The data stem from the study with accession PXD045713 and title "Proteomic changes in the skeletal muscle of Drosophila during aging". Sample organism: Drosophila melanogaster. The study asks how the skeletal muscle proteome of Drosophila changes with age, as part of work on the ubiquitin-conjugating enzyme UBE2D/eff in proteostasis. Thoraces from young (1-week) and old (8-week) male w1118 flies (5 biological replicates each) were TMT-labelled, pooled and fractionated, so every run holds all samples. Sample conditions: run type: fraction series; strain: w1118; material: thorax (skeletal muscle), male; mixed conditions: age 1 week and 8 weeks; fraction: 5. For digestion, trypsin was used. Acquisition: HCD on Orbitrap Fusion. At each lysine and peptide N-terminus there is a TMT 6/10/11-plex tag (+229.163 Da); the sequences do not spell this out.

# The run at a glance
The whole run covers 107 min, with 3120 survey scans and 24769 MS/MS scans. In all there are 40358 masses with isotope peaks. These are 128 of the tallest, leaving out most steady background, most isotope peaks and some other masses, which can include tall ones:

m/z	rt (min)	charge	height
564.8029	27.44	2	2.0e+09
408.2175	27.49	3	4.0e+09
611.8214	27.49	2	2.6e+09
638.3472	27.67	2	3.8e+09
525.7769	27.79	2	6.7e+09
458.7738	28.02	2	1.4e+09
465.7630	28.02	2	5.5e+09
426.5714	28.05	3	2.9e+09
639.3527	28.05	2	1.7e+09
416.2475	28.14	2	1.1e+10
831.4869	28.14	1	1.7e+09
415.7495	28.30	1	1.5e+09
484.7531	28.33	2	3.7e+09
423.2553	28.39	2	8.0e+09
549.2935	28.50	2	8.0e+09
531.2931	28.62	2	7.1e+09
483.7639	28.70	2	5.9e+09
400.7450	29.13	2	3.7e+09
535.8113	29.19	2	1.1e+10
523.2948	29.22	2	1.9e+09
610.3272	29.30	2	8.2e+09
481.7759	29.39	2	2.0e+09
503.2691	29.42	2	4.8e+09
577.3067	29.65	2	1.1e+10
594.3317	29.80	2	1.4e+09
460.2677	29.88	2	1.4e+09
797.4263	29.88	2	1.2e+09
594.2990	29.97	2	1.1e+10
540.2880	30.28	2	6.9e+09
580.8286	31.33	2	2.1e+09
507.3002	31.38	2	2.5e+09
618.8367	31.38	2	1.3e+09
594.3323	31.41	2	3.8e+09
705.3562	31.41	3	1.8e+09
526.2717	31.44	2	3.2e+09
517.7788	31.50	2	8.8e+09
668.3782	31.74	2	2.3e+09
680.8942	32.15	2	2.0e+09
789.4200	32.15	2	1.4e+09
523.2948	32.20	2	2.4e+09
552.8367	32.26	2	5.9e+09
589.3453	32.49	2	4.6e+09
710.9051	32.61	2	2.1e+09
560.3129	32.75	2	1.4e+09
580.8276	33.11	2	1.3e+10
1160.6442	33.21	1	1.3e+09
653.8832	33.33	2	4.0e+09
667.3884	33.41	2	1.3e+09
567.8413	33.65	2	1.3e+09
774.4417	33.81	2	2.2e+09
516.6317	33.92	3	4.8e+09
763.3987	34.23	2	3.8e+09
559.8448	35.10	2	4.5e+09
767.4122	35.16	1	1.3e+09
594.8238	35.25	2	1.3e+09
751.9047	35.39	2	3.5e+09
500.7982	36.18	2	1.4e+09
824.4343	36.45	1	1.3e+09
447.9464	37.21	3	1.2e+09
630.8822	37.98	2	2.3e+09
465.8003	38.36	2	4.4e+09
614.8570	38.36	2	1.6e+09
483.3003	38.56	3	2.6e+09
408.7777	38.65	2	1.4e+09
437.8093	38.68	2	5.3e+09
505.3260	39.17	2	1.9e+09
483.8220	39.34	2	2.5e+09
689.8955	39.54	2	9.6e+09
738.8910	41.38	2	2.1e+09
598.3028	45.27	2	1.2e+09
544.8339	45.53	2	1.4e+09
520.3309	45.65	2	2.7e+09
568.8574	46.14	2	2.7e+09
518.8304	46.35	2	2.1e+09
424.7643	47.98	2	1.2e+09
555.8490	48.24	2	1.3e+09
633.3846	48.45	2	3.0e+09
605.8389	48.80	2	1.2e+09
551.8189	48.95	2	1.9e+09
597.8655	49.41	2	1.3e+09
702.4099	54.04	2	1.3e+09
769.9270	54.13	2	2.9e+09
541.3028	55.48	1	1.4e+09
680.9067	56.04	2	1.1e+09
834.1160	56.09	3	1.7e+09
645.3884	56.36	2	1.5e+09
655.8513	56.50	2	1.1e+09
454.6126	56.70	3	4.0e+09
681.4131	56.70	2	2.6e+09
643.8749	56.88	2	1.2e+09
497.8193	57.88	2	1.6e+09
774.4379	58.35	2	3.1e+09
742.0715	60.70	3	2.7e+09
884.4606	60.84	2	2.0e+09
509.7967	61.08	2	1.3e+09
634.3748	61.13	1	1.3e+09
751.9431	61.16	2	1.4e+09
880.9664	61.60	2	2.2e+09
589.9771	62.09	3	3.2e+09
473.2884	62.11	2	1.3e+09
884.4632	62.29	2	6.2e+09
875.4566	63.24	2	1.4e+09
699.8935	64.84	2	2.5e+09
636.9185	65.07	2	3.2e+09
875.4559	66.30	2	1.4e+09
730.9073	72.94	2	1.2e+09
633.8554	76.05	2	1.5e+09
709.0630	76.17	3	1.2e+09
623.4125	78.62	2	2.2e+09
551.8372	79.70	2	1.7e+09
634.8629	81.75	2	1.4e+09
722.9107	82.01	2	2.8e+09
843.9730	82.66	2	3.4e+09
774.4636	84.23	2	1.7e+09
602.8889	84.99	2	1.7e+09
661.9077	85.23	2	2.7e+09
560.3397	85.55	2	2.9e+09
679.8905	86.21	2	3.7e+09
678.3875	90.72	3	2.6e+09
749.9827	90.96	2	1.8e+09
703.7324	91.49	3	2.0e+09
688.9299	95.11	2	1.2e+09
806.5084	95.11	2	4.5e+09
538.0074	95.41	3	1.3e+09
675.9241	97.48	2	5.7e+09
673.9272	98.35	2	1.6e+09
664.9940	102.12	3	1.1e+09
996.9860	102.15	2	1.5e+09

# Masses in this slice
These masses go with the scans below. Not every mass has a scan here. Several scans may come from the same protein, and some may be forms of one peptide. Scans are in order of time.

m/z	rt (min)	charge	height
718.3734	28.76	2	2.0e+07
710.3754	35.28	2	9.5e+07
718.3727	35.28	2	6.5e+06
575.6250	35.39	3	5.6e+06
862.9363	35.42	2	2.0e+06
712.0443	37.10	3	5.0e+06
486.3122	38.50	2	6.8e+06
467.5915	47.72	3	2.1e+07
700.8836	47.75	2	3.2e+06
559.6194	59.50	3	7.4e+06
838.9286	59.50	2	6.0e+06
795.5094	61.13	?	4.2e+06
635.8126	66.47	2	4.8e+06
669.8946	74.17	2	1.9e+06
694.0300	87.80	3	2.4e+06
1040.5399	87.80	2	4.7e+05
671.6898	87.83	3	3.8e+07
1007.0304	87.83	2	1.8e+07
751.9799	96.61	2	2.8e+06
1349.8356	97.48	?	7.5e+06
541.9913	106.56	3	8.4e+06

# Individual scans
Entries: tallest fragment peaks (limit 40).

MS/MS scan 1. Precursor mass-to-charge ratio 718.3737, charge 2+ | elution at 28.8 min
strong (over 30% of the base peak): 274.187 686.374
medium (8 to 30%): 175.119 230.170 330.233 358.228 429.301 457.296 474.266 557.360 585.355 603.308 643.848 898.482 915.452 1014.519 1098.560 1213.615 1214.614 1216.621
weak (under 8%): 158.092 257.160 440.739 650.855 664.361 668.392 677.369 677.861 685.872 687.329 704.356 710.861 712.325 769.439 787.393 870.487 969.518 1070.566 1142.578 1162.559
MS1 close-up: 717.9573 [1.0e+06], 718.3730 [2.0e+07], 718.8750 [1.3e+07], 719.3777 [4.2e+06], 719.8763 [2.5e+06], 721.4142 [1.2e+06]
Best match: QVQM[+15.9949]TEAEVR, 0.99
From: Serine/threonine-protein phosphatase beta isoform (flw, P48462)
Peaks accounted for: 175.119 [y1], 274.187 [y2], 474.266 [y4], 603.308 [y5], 704.356 [y6], 358.228 [b1], 457.296 [b2], 585.355 [b3], 1162.559 [b8], 158.092 [y1-NH3], 257.160 [y2-NH3], 687.329 [y6-NH3], 787.393 [y7-CH4SO], 915.452 [y8-CH4SO], 1014.519 [y9-CH4SO], 668.392 [b4-CH4SO], 769.439 [b5-CH4SO], 898.482 [b6-CH4SO], 969.518 [b7-CH4SO], 1098.560 [b8-CH4SO], 330.233 [a1], 429.301 [a2], 557.360 [a3], 686.374 [precursor-CH4SO 2+], 230.170 [tag ion]

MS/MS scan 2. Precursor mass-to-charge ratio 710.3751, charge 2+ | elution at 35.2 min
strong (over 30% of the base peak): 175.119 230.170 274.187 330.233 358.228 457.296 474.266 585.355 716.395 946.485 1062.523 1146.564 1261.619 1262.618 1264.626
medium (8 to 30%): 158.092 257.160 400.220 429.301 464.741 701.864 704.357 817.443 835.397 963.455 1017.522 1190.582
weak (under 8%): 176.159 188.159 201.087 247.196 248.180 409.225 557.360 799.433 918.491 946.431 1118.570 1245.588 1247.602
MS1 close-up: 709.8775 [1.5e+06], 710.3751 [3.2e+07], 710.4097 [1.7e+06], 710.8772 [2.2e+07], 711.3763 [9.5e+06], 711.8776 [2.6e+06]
Relative to scan 1, the neutral mass is about 16.00 Da lighter. Recurring here: scan 1's b1, b2, b3, y1, y2, y4 and y6. Moved by the same mass: that scan's b8 to 1146.564.
Best match: QVQMTEAEVR, 0.99
From: Serine/threonine-protein phosphatase beta isoform (flw, P48462)
Peaks accounted for: 175.119 [y1], 274.187 [y2], 474.266 [y4], 704.357 [y6], 835.397 [y7], 963.455 [y8], 1062.523 [y9], 358.228 [b1], 457.296 [b2], 585.355 [b3], 716.395 [b4], 817.443 [b5], 946.485 [b6], 1017.522 [b7], 1146.564 [b8], 158.092 [y1-NH3], 257.160 [y2-NH3], 946.431 [y8-NH3], 799.433 [b5-H2O], 330.233 [a1], 429.301 [a2], 557.360 [a3], 918.491 [a6], 1118.570 [a8], 701.864 [precursor-NH3 2+], 201.087 [internal-EA], 230.170 [tag ion]

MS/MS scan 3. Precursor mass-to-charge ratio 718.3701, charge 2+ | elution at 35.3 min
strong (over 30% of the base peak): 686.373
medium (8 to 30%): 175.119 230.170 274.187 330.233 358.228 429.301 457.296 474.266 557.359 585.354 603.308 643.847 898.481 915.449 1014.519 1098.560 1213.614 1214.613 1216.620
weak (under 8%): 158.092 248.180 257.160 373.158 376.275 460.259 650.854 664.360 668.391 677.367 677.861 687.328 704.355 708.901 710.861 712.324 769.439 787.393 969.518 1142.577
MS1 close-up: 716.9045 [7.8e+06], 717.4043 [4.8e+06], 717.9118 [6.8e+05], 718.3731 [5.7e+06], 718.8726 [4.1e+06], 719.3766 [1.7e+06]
The same precursor as scan 1, but 7 min later. Recurring here: scan 1's b1, b2, b3, y1, y2, y4, y5 and y6.
Best match: QVQM[+15.9949]TEAEVR, 0.99
From: Serine/threonine-protein phosphatase beta isoform (flw, P48462)
Peaks accounted for: 175.119 [y1], 274.187 [y2], 474.266 [y4], 603.308 [y5], 704.355 [y6], 358.228 [b1], 457.296 [b2], 585.354 [b3], 158.092 [y1-NH3], 257.160 [y2-NH3], 687.328 [y6-NH3], 787.393 [y7-CH4SO], 915.449 [y8-CH4SO], 1014.519 [y9-CH4SO], 668.391 [b4-CH4SO], 769.439 [b5-CH4SO], 898.481 [b6-CH4SO], 969.518 [b7-CH4SO], 1098.560 [b8-CH4SO], 330.233 [a1], 429.301 [a2], 557.359 [a3], 686.373 [precursor-CH4SO 2+], 230.170 [tag ion]

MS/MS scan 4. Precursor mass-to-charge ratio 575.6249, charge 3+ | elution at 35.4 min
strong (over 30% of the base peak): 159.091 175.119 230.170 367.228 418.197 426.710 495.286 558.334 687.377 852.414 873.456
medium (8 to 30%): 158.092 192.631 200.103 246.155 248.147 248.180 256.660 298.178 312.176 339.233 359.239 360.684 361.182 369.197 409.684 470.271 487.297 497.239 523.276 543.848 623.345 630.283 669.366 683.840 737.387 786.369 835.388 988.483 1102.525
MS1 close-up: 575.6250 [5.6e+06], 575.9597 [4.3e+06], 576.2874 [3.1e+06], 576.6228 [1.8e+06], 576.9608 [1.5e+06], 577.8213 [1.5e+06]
Best match: HQQNDWEAQLAR, 0.99
From: Golgin-245 (Golgin245, Q9W1R3)
Peaks accounted for: 175.119 [y1], 246.155 [y2], 359.239 [y3], 487.297 [y4], 558.334 [y5], 687.377 [y6], 873.456 [y7], 988.483 [y8], 1102.525 [y9], 367.228 [b1], 495.286 [b2], 248.147 [b2 2+], 623.345 [b3], 312.176 [b3 2+], 737.387 [b4], 369.197 [b4 2+], 852.414 [b5], 426.710 [b5 2+], 158.092 [y1-NH3], 470.271 [y4-NH3], 669.366 [y6-H2O], 360.684 [b4-NH3 2+], 835.388 [b5-NH3], 418.197 [b5-NH3 2+], 339.233 [a1], 200.103 [internal-AQ], 159.091 [imm. W], 230.170 [tag ion]

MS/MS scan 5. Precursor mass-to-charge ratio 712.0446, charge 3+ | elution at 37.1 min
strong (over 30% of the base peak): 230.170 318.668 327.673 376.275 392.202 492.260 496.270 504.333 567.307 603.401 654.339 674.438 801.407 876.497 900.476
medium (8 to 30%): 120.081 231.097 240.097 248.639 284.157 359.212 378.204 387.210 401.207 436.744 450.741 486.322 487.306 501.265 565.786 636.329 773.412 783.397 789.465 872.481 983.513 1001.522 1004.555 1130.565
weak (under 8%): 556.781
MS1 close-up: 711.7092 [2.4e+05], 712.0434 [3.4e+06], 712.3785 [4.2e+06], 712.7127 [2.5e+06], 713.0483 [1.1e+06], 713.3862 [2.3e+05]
Best match: EHASFVTEQSDAVQK, 0.99
From: Golgin-245 (Golgin245, Q9W1R3)
Peaks accounted for: 376.275 [y1], 504.333 [y2], 603.401 [y3], 674.438 [y4], 789.465 [y5], 876.497 [y6], 1004.555 [y7], 359.212 [b1], 496.270 [b2], 248.639 [b2 2+], 567.307 [b3], 284.157 [b3 2+], 654.339 [b4], 327.673 [b4 2+], 801.407 [b5], 401.207 [b5 2+], 900.476 [b6], 450.741 [b6 2+], 1001.522 [b7], 501.265 [b7 2+], 1130.565 [b8], 565.786 [b8 2+], 486.322 [y2-H2O], 487.306 [y2-NH3], 636.329 [b4-H2O], 318.668 [b4-H2O 2+], 783.397 [b5-H2O], 392.202 [b5-H2O 2+], 983.513 [b7-H2O], 492.260 [b7-H2O 2+], 556.781 [b8-H2O 2+], 773.412 [a5], 872.481 [a6], 231.097 [internal-TE], 120.081 [imm. F], 230.170 [tag ion]

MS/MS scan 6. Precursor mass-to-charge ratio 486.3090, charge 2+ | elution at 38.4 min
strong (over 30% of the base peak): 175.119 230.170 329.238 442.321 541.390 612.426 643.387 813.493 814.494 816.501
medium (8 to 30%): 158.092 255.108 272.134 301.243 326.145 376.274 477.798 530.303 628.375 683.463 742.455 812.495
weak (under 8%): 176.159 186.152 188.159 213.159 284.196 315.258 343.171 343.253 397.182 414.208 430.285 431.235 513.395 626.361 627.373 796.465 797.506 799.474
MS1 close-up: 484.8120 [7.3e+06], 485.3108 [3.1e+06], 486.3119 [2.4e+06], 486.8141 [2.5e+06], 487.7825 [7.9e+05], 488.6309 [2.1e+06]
Best match: VLVAANR, 0.90
From: RE70333p (cg1316, Q9VZE4)
Peaks accounted for: 175.119 [y1], 431.235 [y4], 530.303 [y5], 643.387 [y6], 329.238 [b1], 442.321 [b2], 541.390 [b3], 612.426 [b4], 683.463 [b5], 797.506 [b6], 158.092 [y1-NH3], 272.134 [y2-NH3], 343.171 [y3-NH3], 414.208 [y4-NH3], 626.361 [y6-NH3], 301.243 [a1], 513.395 [a3], 477.798 [precursor-NH3 2+], 213.159 [internal-LV], 284.196 [internal-LVA], 230.170 [tag ion]

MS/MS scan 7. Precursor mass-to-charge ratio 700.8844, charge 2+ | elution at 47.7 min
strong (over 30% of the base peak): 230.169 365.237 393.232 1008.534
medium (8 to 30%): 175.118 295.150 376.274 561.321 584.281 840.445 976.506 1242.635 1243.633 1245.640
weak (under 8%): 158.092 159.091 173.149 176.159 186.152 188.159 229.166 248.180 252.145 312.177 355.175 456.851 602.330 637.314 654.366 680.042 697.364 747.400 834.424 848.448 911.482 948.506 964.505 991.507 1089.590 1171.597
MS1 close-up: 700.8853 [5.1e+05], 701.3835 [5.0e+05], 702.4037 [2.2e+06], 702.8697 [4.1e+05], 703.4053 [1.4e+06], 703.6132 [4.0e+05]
Best match: YPAWTQIHR, 0.99
From: Gelsolin (Gel, Q07171)
Peaks accounted for: 175.118 [y1], 312.177 [y2], 654.366 [y5], 840.445 [y6], 911.482 [y7], 1008.534 [y8], 393.232 [b1], 561.321 [b3], 747.400 [b4], 848.448 [b5], 976.506 [b6], 1089.590 [b7], 158.092 [y1-NH3], 295.150 [y2-NH3], 991.507 [y8-NH3], 365.237 [a1], 948.506 [a6], 355.175 [internal-PAW], 584.281 [internal-PAWTQ], 697.364 [internal-PAWTQI], 159.091 [imm. W], 230.169 [tag ion]

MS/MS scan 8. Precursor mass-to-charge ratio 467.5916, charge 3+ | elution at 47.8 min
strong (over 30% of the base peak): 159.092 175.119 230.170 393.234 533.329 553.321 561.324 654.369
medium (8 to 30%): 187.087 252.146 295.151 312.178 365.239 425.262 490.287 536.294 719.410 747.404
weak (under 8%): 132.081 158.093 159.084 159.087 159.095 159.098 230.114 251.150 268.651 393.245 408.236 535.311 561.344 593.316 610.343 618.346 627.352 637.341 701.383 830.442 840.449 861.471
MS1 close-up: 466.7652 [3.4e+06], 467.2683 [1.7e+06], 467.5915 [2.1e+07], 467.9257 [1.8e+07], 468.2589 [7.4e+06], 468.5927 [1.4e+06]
Same neutral mass as scan 7, in a different charge state and at about the same time. Shared peaks include scan 7's b1, b3, b4, y1, y2, y5 and y6.
Best match: YPAWTQIHR, 0.99
From: Gelsolin (Gel, Q07171)
Peaks accounted for: 175.119 [y1], 312.178 [y2], 425.262 [y3], 553.321 [y4], 654.369 [y5], 840.449 [y6], 393.234 [b1], 490.287 [b2], 561.324 [b3], 747.404 [b4], 158.093 [y1-NH3], 295.151 [y2-NH3], 408.236 [y3-NH3], 535.311 [y4-H2O], 536.294 [y4-NH3], 268.651 [y4-NH3 2+], 637.341 [y5-NH3], 830.442 [b5-H2O], 365.239 [a1], 533.329 [a3], 719.410 [a4], 230.114 [internal-TQ], 251.150 [internal-IH], 159.092 [imm. W], 230.170 [tag ion]

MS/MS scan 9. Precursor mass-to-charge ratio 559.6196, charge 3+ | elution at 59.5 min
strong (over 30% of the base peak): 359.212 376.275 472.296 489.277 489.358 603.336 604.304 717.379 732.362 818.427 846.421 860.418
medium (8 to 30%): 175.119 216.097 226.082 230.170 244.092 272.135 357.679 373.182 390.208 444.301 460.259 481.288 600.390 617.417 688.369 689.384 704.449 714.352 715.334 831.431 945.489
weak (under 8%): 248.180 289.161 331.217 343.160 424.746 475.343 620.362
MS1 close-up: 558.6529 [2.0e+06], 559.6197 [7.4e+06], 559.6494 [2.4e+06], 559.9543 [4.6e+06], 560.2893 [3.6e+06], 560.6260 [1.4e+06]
Best match: EIMNEVQDVTNR, 0.99
From: Golgin-245 (Golgin245, Q9W1R3)
Peaks accounted for: 175.119 [y1], 289.161 [y2], 390.208 [y3], 489.277 [y4], 604.304 [y5], 732.362 [y6], 831.431 [y7], 359.212 [b1], 472.296 [b2], 603.336 [b3], 717.379 [b4], 846.421 [b5], 945.489 [b6], 272.135 [y2-NH3], 373.182 [y3-NH3], 714.352 [y6-H2O], 715.334 [y6-NH3], 357.679 [y6-H2O 2+], 331.217 [a1], 444.301 [a2], 689.384 [a4], 818.427 [a5], 216.097 [internal-TN], 226.082 [internal-NE-H2O], 244.092 [internal-NE], 343.160 [internal-NEV], 230.170 [tag ion]

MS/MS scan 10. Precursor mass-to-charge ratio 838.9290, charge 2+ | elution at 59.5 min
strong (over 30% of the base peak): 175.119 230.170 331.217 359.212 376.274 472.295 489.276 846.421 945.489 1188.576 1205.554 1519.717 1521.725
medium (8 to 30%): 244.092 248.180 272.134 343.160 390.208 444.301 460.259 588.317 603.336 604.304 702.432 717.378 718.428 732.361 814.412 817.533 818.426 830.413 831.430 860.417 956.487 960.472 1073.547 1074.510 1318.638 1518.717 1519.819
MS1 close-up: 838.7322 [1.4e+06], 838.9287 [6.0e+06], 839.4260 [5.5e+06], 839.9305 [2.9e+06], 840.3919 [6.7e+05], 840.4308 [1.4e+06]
Same neutral mass as scan 9, in a different charge state and at about the same time. Recurring here: scan 9's b5, b6, y1, y3, y4, y5, y6 and y7.
Best match: EIMNEVQDVTNR, 0.99
From: Golgin-245 (Golgin245, Q9W1R3)
Peaks accounted for: 175.119 [y1], 390.208 [y3], 489.276 [y4], 604.304 [y5], 732.361 [y6], 831.430 [y7], 960.472 [y8], 1074.510 [y9], 1205.554 [y10], 1318.638 [y11], 359.212 [b1], 472.295 [b2], 603.336 [b3], 717.378 [b4], 846.421 [b5], 945.489 [b6], 1073.547 [b7], 1188.576 [b8], 272.134 [y2-NH3], 331.217 [a1], 444.301 [a2], 818.426 [a5], 830.413 [precursor-NH3 2+], 244.092 [internal-NE], 343.160 [internal-NEV], 230.170 [tag ion]

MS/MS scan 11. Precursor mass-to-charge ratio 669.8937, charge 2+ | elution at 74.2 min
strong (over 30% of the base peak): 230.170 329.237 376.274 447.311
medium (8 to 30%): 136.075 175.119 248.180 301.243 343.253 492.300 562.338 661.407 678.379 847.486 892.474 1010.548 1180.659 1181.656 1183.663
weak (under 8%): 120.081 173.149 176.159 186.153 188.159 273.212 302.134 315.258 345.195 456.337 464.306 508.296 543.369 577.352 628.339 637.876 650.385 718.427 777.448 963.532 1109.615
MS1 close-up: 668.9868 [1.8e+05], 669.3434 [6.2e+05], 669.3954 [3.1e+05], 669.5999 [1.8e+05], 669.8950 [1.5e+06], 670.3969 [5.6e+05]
Best match: VYWVDAK, 0.99
From: LDL receptor protein 1, isoform F (LRP1, A0A0B4KFD1)
Peaks accounted for: 376.274 [y1], 447.311 [y2], 562.338 [y3], 661.407 [y4], 847.486 [y5], 1010.548 [y6], 329.237 [b1], 492.300 [b2], 678.379 [b3], 777.448 [b4], 892.474 [b5], 301.243 [a1], 464.306 [a2], 650.385 [a3], 136.075 [imm. Y], 230.170 [tag ion]

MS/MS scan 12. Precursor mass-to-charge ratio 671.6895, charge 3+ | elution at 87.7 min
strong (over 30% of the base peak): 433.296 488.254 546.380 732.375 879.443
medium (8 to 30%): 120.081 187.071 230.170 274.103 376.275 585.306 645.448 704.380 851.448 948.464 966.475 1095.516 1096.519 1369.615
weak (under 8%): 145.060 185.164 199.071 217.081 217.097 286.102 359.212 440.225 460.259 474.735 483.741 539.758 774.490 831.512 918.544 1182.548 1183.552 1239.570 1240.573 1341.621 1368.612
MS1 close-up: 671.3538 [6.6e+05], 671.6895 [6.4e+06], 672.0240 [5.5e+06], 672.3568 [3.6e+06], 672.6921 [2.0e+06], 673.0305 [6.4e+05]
Best match: EEPFFSESGEVIGK, 0.99
From: Serine protease inhibitor 77Ba (Spn77Ba, Q0E8C8)
Peaks accounted for: 376.275 [y1], 433.296 [y2], 546.380 [y3], 645.448 [y4], 774.490 [y5], 831.512 [y6], 918.544 [y7], 359.212 [b1], 488.254 [b2], 585.306 [b3], 732.375 [b4], 879.443 [b5], 966.475 [b6], 1095.516 [b7], 1182.548 [b8], 1239.570 [b9], 1368.612 [b10], 948.464 [b6-H2O], 460.259 [a2], 704.380 [a4], 851.448 [a5], 145.060 [internal-SG], 187.071 [internal-GE], 199.071 [internal-SE-H2O], 217.081 [internal-SE], 274.103 [internal-ESG], 120.081 [imm. F], 230.170 [tag ion], 1096.519 [b7 M+1], 1183.552 [b8 M+1], 1240.573 [b9 M+1], 1369.615 [b10 M+1]

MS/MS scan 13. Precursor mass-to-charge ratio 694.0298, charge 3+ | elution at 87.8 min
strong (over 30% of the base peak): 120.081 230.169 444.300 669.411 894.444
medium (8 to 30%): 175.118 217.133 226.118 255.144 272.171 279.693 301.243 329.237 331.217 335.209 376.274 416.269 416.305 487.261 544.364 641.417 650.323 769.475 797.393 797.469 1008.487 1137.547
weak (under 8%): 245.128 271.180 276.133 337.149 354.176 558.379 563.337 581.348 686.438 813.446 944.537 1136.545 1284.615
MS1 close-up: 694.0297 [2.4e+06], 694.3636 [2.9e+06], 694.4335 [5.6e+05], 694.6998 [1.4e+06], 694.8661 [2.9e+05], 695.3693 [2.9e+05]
Best match: TLPQQFQNPFYNTPR, 0.99
From: FI16804p1 (Dmel\CG14397, E1JHN0)
Peaks accounted for: 175.118 [y1], 272.171 [y2], 487.261 [y4], 650.323 [y5], 797.393 [y6], 894.444 [y7], 1008.487 [y8], 1136.545 [y9], 331.217 [b1], 444.300 [b2], 669.411 [b4], 797.469 [b5], 944.537 [b6], 255.144 [y2-NH3], 416.305 [a2], 641.417 [a4], 769.475 [a5], 217.133 [internal-PF-CO], 226.118 [internal-PQ], 245.128 [internal-PF], 276.133 [internal-QF], 354.176 [internal-PQQ], 120.081 [imm. F], 230.169 [tag ion], 1137.547 [y9 M+1]

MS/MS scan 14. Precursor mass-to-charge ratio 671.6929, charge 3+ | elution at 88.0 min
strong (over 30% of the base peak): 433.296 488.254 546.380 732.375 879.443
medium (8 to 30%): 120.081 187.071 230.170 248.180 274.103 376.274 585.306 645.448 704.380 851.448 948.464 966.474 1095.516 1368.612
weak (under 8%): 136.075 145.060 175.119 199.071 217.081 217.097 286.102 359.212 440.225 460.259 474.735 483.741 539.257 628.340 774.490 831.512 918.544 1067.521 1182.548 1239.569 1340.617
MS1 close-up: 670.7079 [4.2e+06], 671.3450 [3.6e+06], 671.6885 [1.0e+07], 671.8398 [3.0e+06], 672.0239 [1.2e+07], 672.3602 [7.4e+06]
The same precursor as scan 12 and at about the same time. Shared peaks include scan 12's b10, y1, y2, y3, y4, y5, y6 and y7.
Best match: EEPFFSESGEVIGK, 0.99
From: Serine protease inhibitor 77Ba (Spn77Ba, Q0E8C8)
Peaks accounted for: 376.274 [y1], 433.296 [y2], 546.380 [y3], 645.448 [y4], 774.490 [y5], 831.512 [y6], 918.544 [y7], 359.212 [b1], 488.254 [b2], 585.306 [b3], 732.375 [b4], 879.443 [b5], 966.474 [b6], 1095.516 [b7], 1182.548 [b8], 1239.569 [b9], 1368.612 [b10], 948.464 [b6-H2O], 460.259 [a2], 704.380 [a4], 851.448 [a5], 1067.521 [a7], 1340.617 [a10], 145.060 [internal-SG], 187.071 [internal-GE], 199.071 [internal-SE-H2O], 217.081 [internal-SE], 274.103 [internal-ESG], 120.081 [imm. F], 230.170 [tag ion]

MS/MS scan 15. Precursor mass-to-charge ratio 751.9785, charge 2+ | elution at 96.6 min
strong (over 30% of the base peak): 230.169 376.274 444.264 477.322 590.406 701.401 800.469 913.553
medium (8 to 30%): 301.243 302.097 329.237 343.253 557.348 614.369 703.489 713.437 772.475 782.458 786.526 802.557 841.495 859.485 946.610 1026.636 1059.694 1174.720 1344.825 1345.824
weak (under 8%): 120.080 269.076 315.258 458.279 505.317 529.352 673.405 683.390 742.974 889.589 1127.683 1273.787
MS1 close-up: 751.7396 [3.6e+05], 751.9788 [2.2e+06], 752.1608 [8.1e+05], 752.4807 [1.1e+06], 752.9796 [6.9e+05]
Best match: VDIGSVIITK, 0.99
From: Signal recognition particle 54 kDa protein (Srp54k, Q8T3P8)
Peaks accounted for: 376.274 [y1], 477.322 [y2], 590.406 [y3], 703.489 [y4], 802.557 [y5], 889.589 [y6], 946.610 [y7], 1059.694 [y8], 1174.720 [y9], 329.237 [b1], 444.264 [b2], 557.348 [b3], 614.369 [b4], 701.401 [b5], 800.469 [b6], 913.553 [b7], 1026.636 [b8], 1127.683 [b9], 683.390 [b5-H2O], 782.458 [b6-H2O], 301.243 [a1], 529.352 [a3], 673.405 [a5], 772.475 [a6], 742.974 [precursor-H2O 2+], 230.169 [tag ion]

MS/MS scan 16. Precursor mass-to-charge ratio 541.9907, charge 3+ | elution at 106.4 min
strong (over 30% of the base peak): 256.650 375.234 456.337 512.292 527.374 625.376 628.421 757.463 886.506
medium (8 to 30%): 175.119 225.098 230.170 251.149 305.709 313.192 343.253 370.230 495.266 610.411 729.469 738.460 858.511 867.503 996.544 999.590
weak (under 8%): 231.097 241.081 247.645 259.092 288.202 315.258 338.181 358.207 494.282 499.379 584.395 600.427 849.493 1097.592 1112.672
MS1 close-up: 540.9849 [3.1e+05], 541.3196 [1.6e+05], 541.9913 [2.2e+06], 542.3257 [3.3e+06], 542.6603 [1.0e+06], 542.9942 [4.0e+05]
Best match: LLATEELLHSLR, 0.99
From: Golgin-245 (Golgin245, Q9W1R3)
Peaks accounted for: 175.119 [y1], 288.202 [y2], 375.234 [y3], 512.292 [y4], 256.650 [y4 2+], 625.376 [y5], 313.192 [y5 2+], 738.460 [y6], 867.503 [y7], 996.544 [y8], 1097.592 [y9], 343.253 [b1], 456.337 [b2], 527.374 [b3], 628.421 [b4], 757.463 [b5], 886.506 [b6], 999.590 [b7], 1112.672 [b8], 358.207 [y3-NH3], 494.282 [y4-H2O], 495.266 [y4-NH3], 247.645 [y4-H2O 2+], 849.493 [y7-H2O], 610.411 [b4-H2O], 315.258 [a1], 499.379 [a3], 600.427 [a4], 729.469 [a5], 858.511 [a6], 225.098 [internal-HS], 231.097 [internal-TE], 241.081 [internal-EE-H2O], 251.149 [internal-LH], 259.092 [internal-EE], 338.181 [internal-LHS], 230.170 [tag ion]

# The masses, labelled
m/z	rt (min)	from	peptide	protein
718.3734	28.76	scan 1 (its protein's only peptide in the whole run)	QVQM[+15.9949]TEAEVR	flw (rests on one peptide)
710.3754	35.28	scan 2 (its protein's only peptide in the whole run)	QVQMTEAEVR	flw (rests on one peptide)
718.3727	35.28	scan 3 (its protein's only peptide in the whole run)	QVQM[+15.9949]TEAEVR	flw (rests on one peptide)
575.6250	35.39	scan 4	HQQNDWEAQLAR	Golgin245
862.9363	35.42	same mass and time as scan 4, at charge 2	HQQNDWEAQLAR	Golgin245
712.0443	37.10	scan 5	EHASFVTEQSDAVQK	Golgin245
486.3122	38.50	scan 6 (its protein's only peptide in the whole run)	VLVAANR	RE70333p (Q9VZE4) (rests on one peptide)
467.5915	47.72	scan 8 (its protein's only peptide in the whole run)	YPAWTQIHR	Gel (rests on one peptide)
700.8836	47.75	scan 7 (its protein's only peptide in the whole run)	YPAWTQIHR	Gel (rests on one peptide)
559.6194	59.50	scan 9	EIMNEVQDVTNR	Golgin245
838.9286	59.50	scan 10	EIMNEVQDVTNR	Golgin245
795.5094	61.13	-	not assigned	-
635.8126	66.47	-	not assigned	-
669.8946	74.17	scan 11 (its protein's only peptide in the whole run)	VYWVDAK	LRP1 (rests on one peptide)
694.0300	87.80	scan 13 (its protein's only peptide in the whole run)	TLPQQFQNPFYNTPR	FI16804p1 (E1JHN0) (rests on one peptide)
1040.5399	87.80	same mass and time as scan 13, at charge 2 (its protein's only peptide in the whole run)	TLPQQFQNPFYNTPR	FI16804p1 (E1JHN0) (rests on one peptide)
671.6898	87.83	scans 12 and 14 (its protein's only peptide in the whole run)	EEPFFSESGEVIGK	Spn77Ba (rests on one peptide)
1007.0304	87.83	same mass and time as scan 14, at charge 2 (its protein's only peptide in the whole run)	EEPFFSESGEVIGK	Spn77Ba (rests on one peptide)
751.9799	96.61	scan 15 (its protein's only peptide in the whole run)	VDIGSVIITK	Srp54k (rests on one peptide)
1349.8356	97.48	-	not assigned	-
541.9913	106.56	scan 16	LLATEELLHSLR	Golgin245

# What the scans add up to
- Scans 4, 5, 9, 10 and 16: 4 peptides of Golgin-245 (Golgin245, Q9W1R3). These scans cover residues 523-534, 653-664, 1222-1236 and 1374-1385 of its 1489 residues.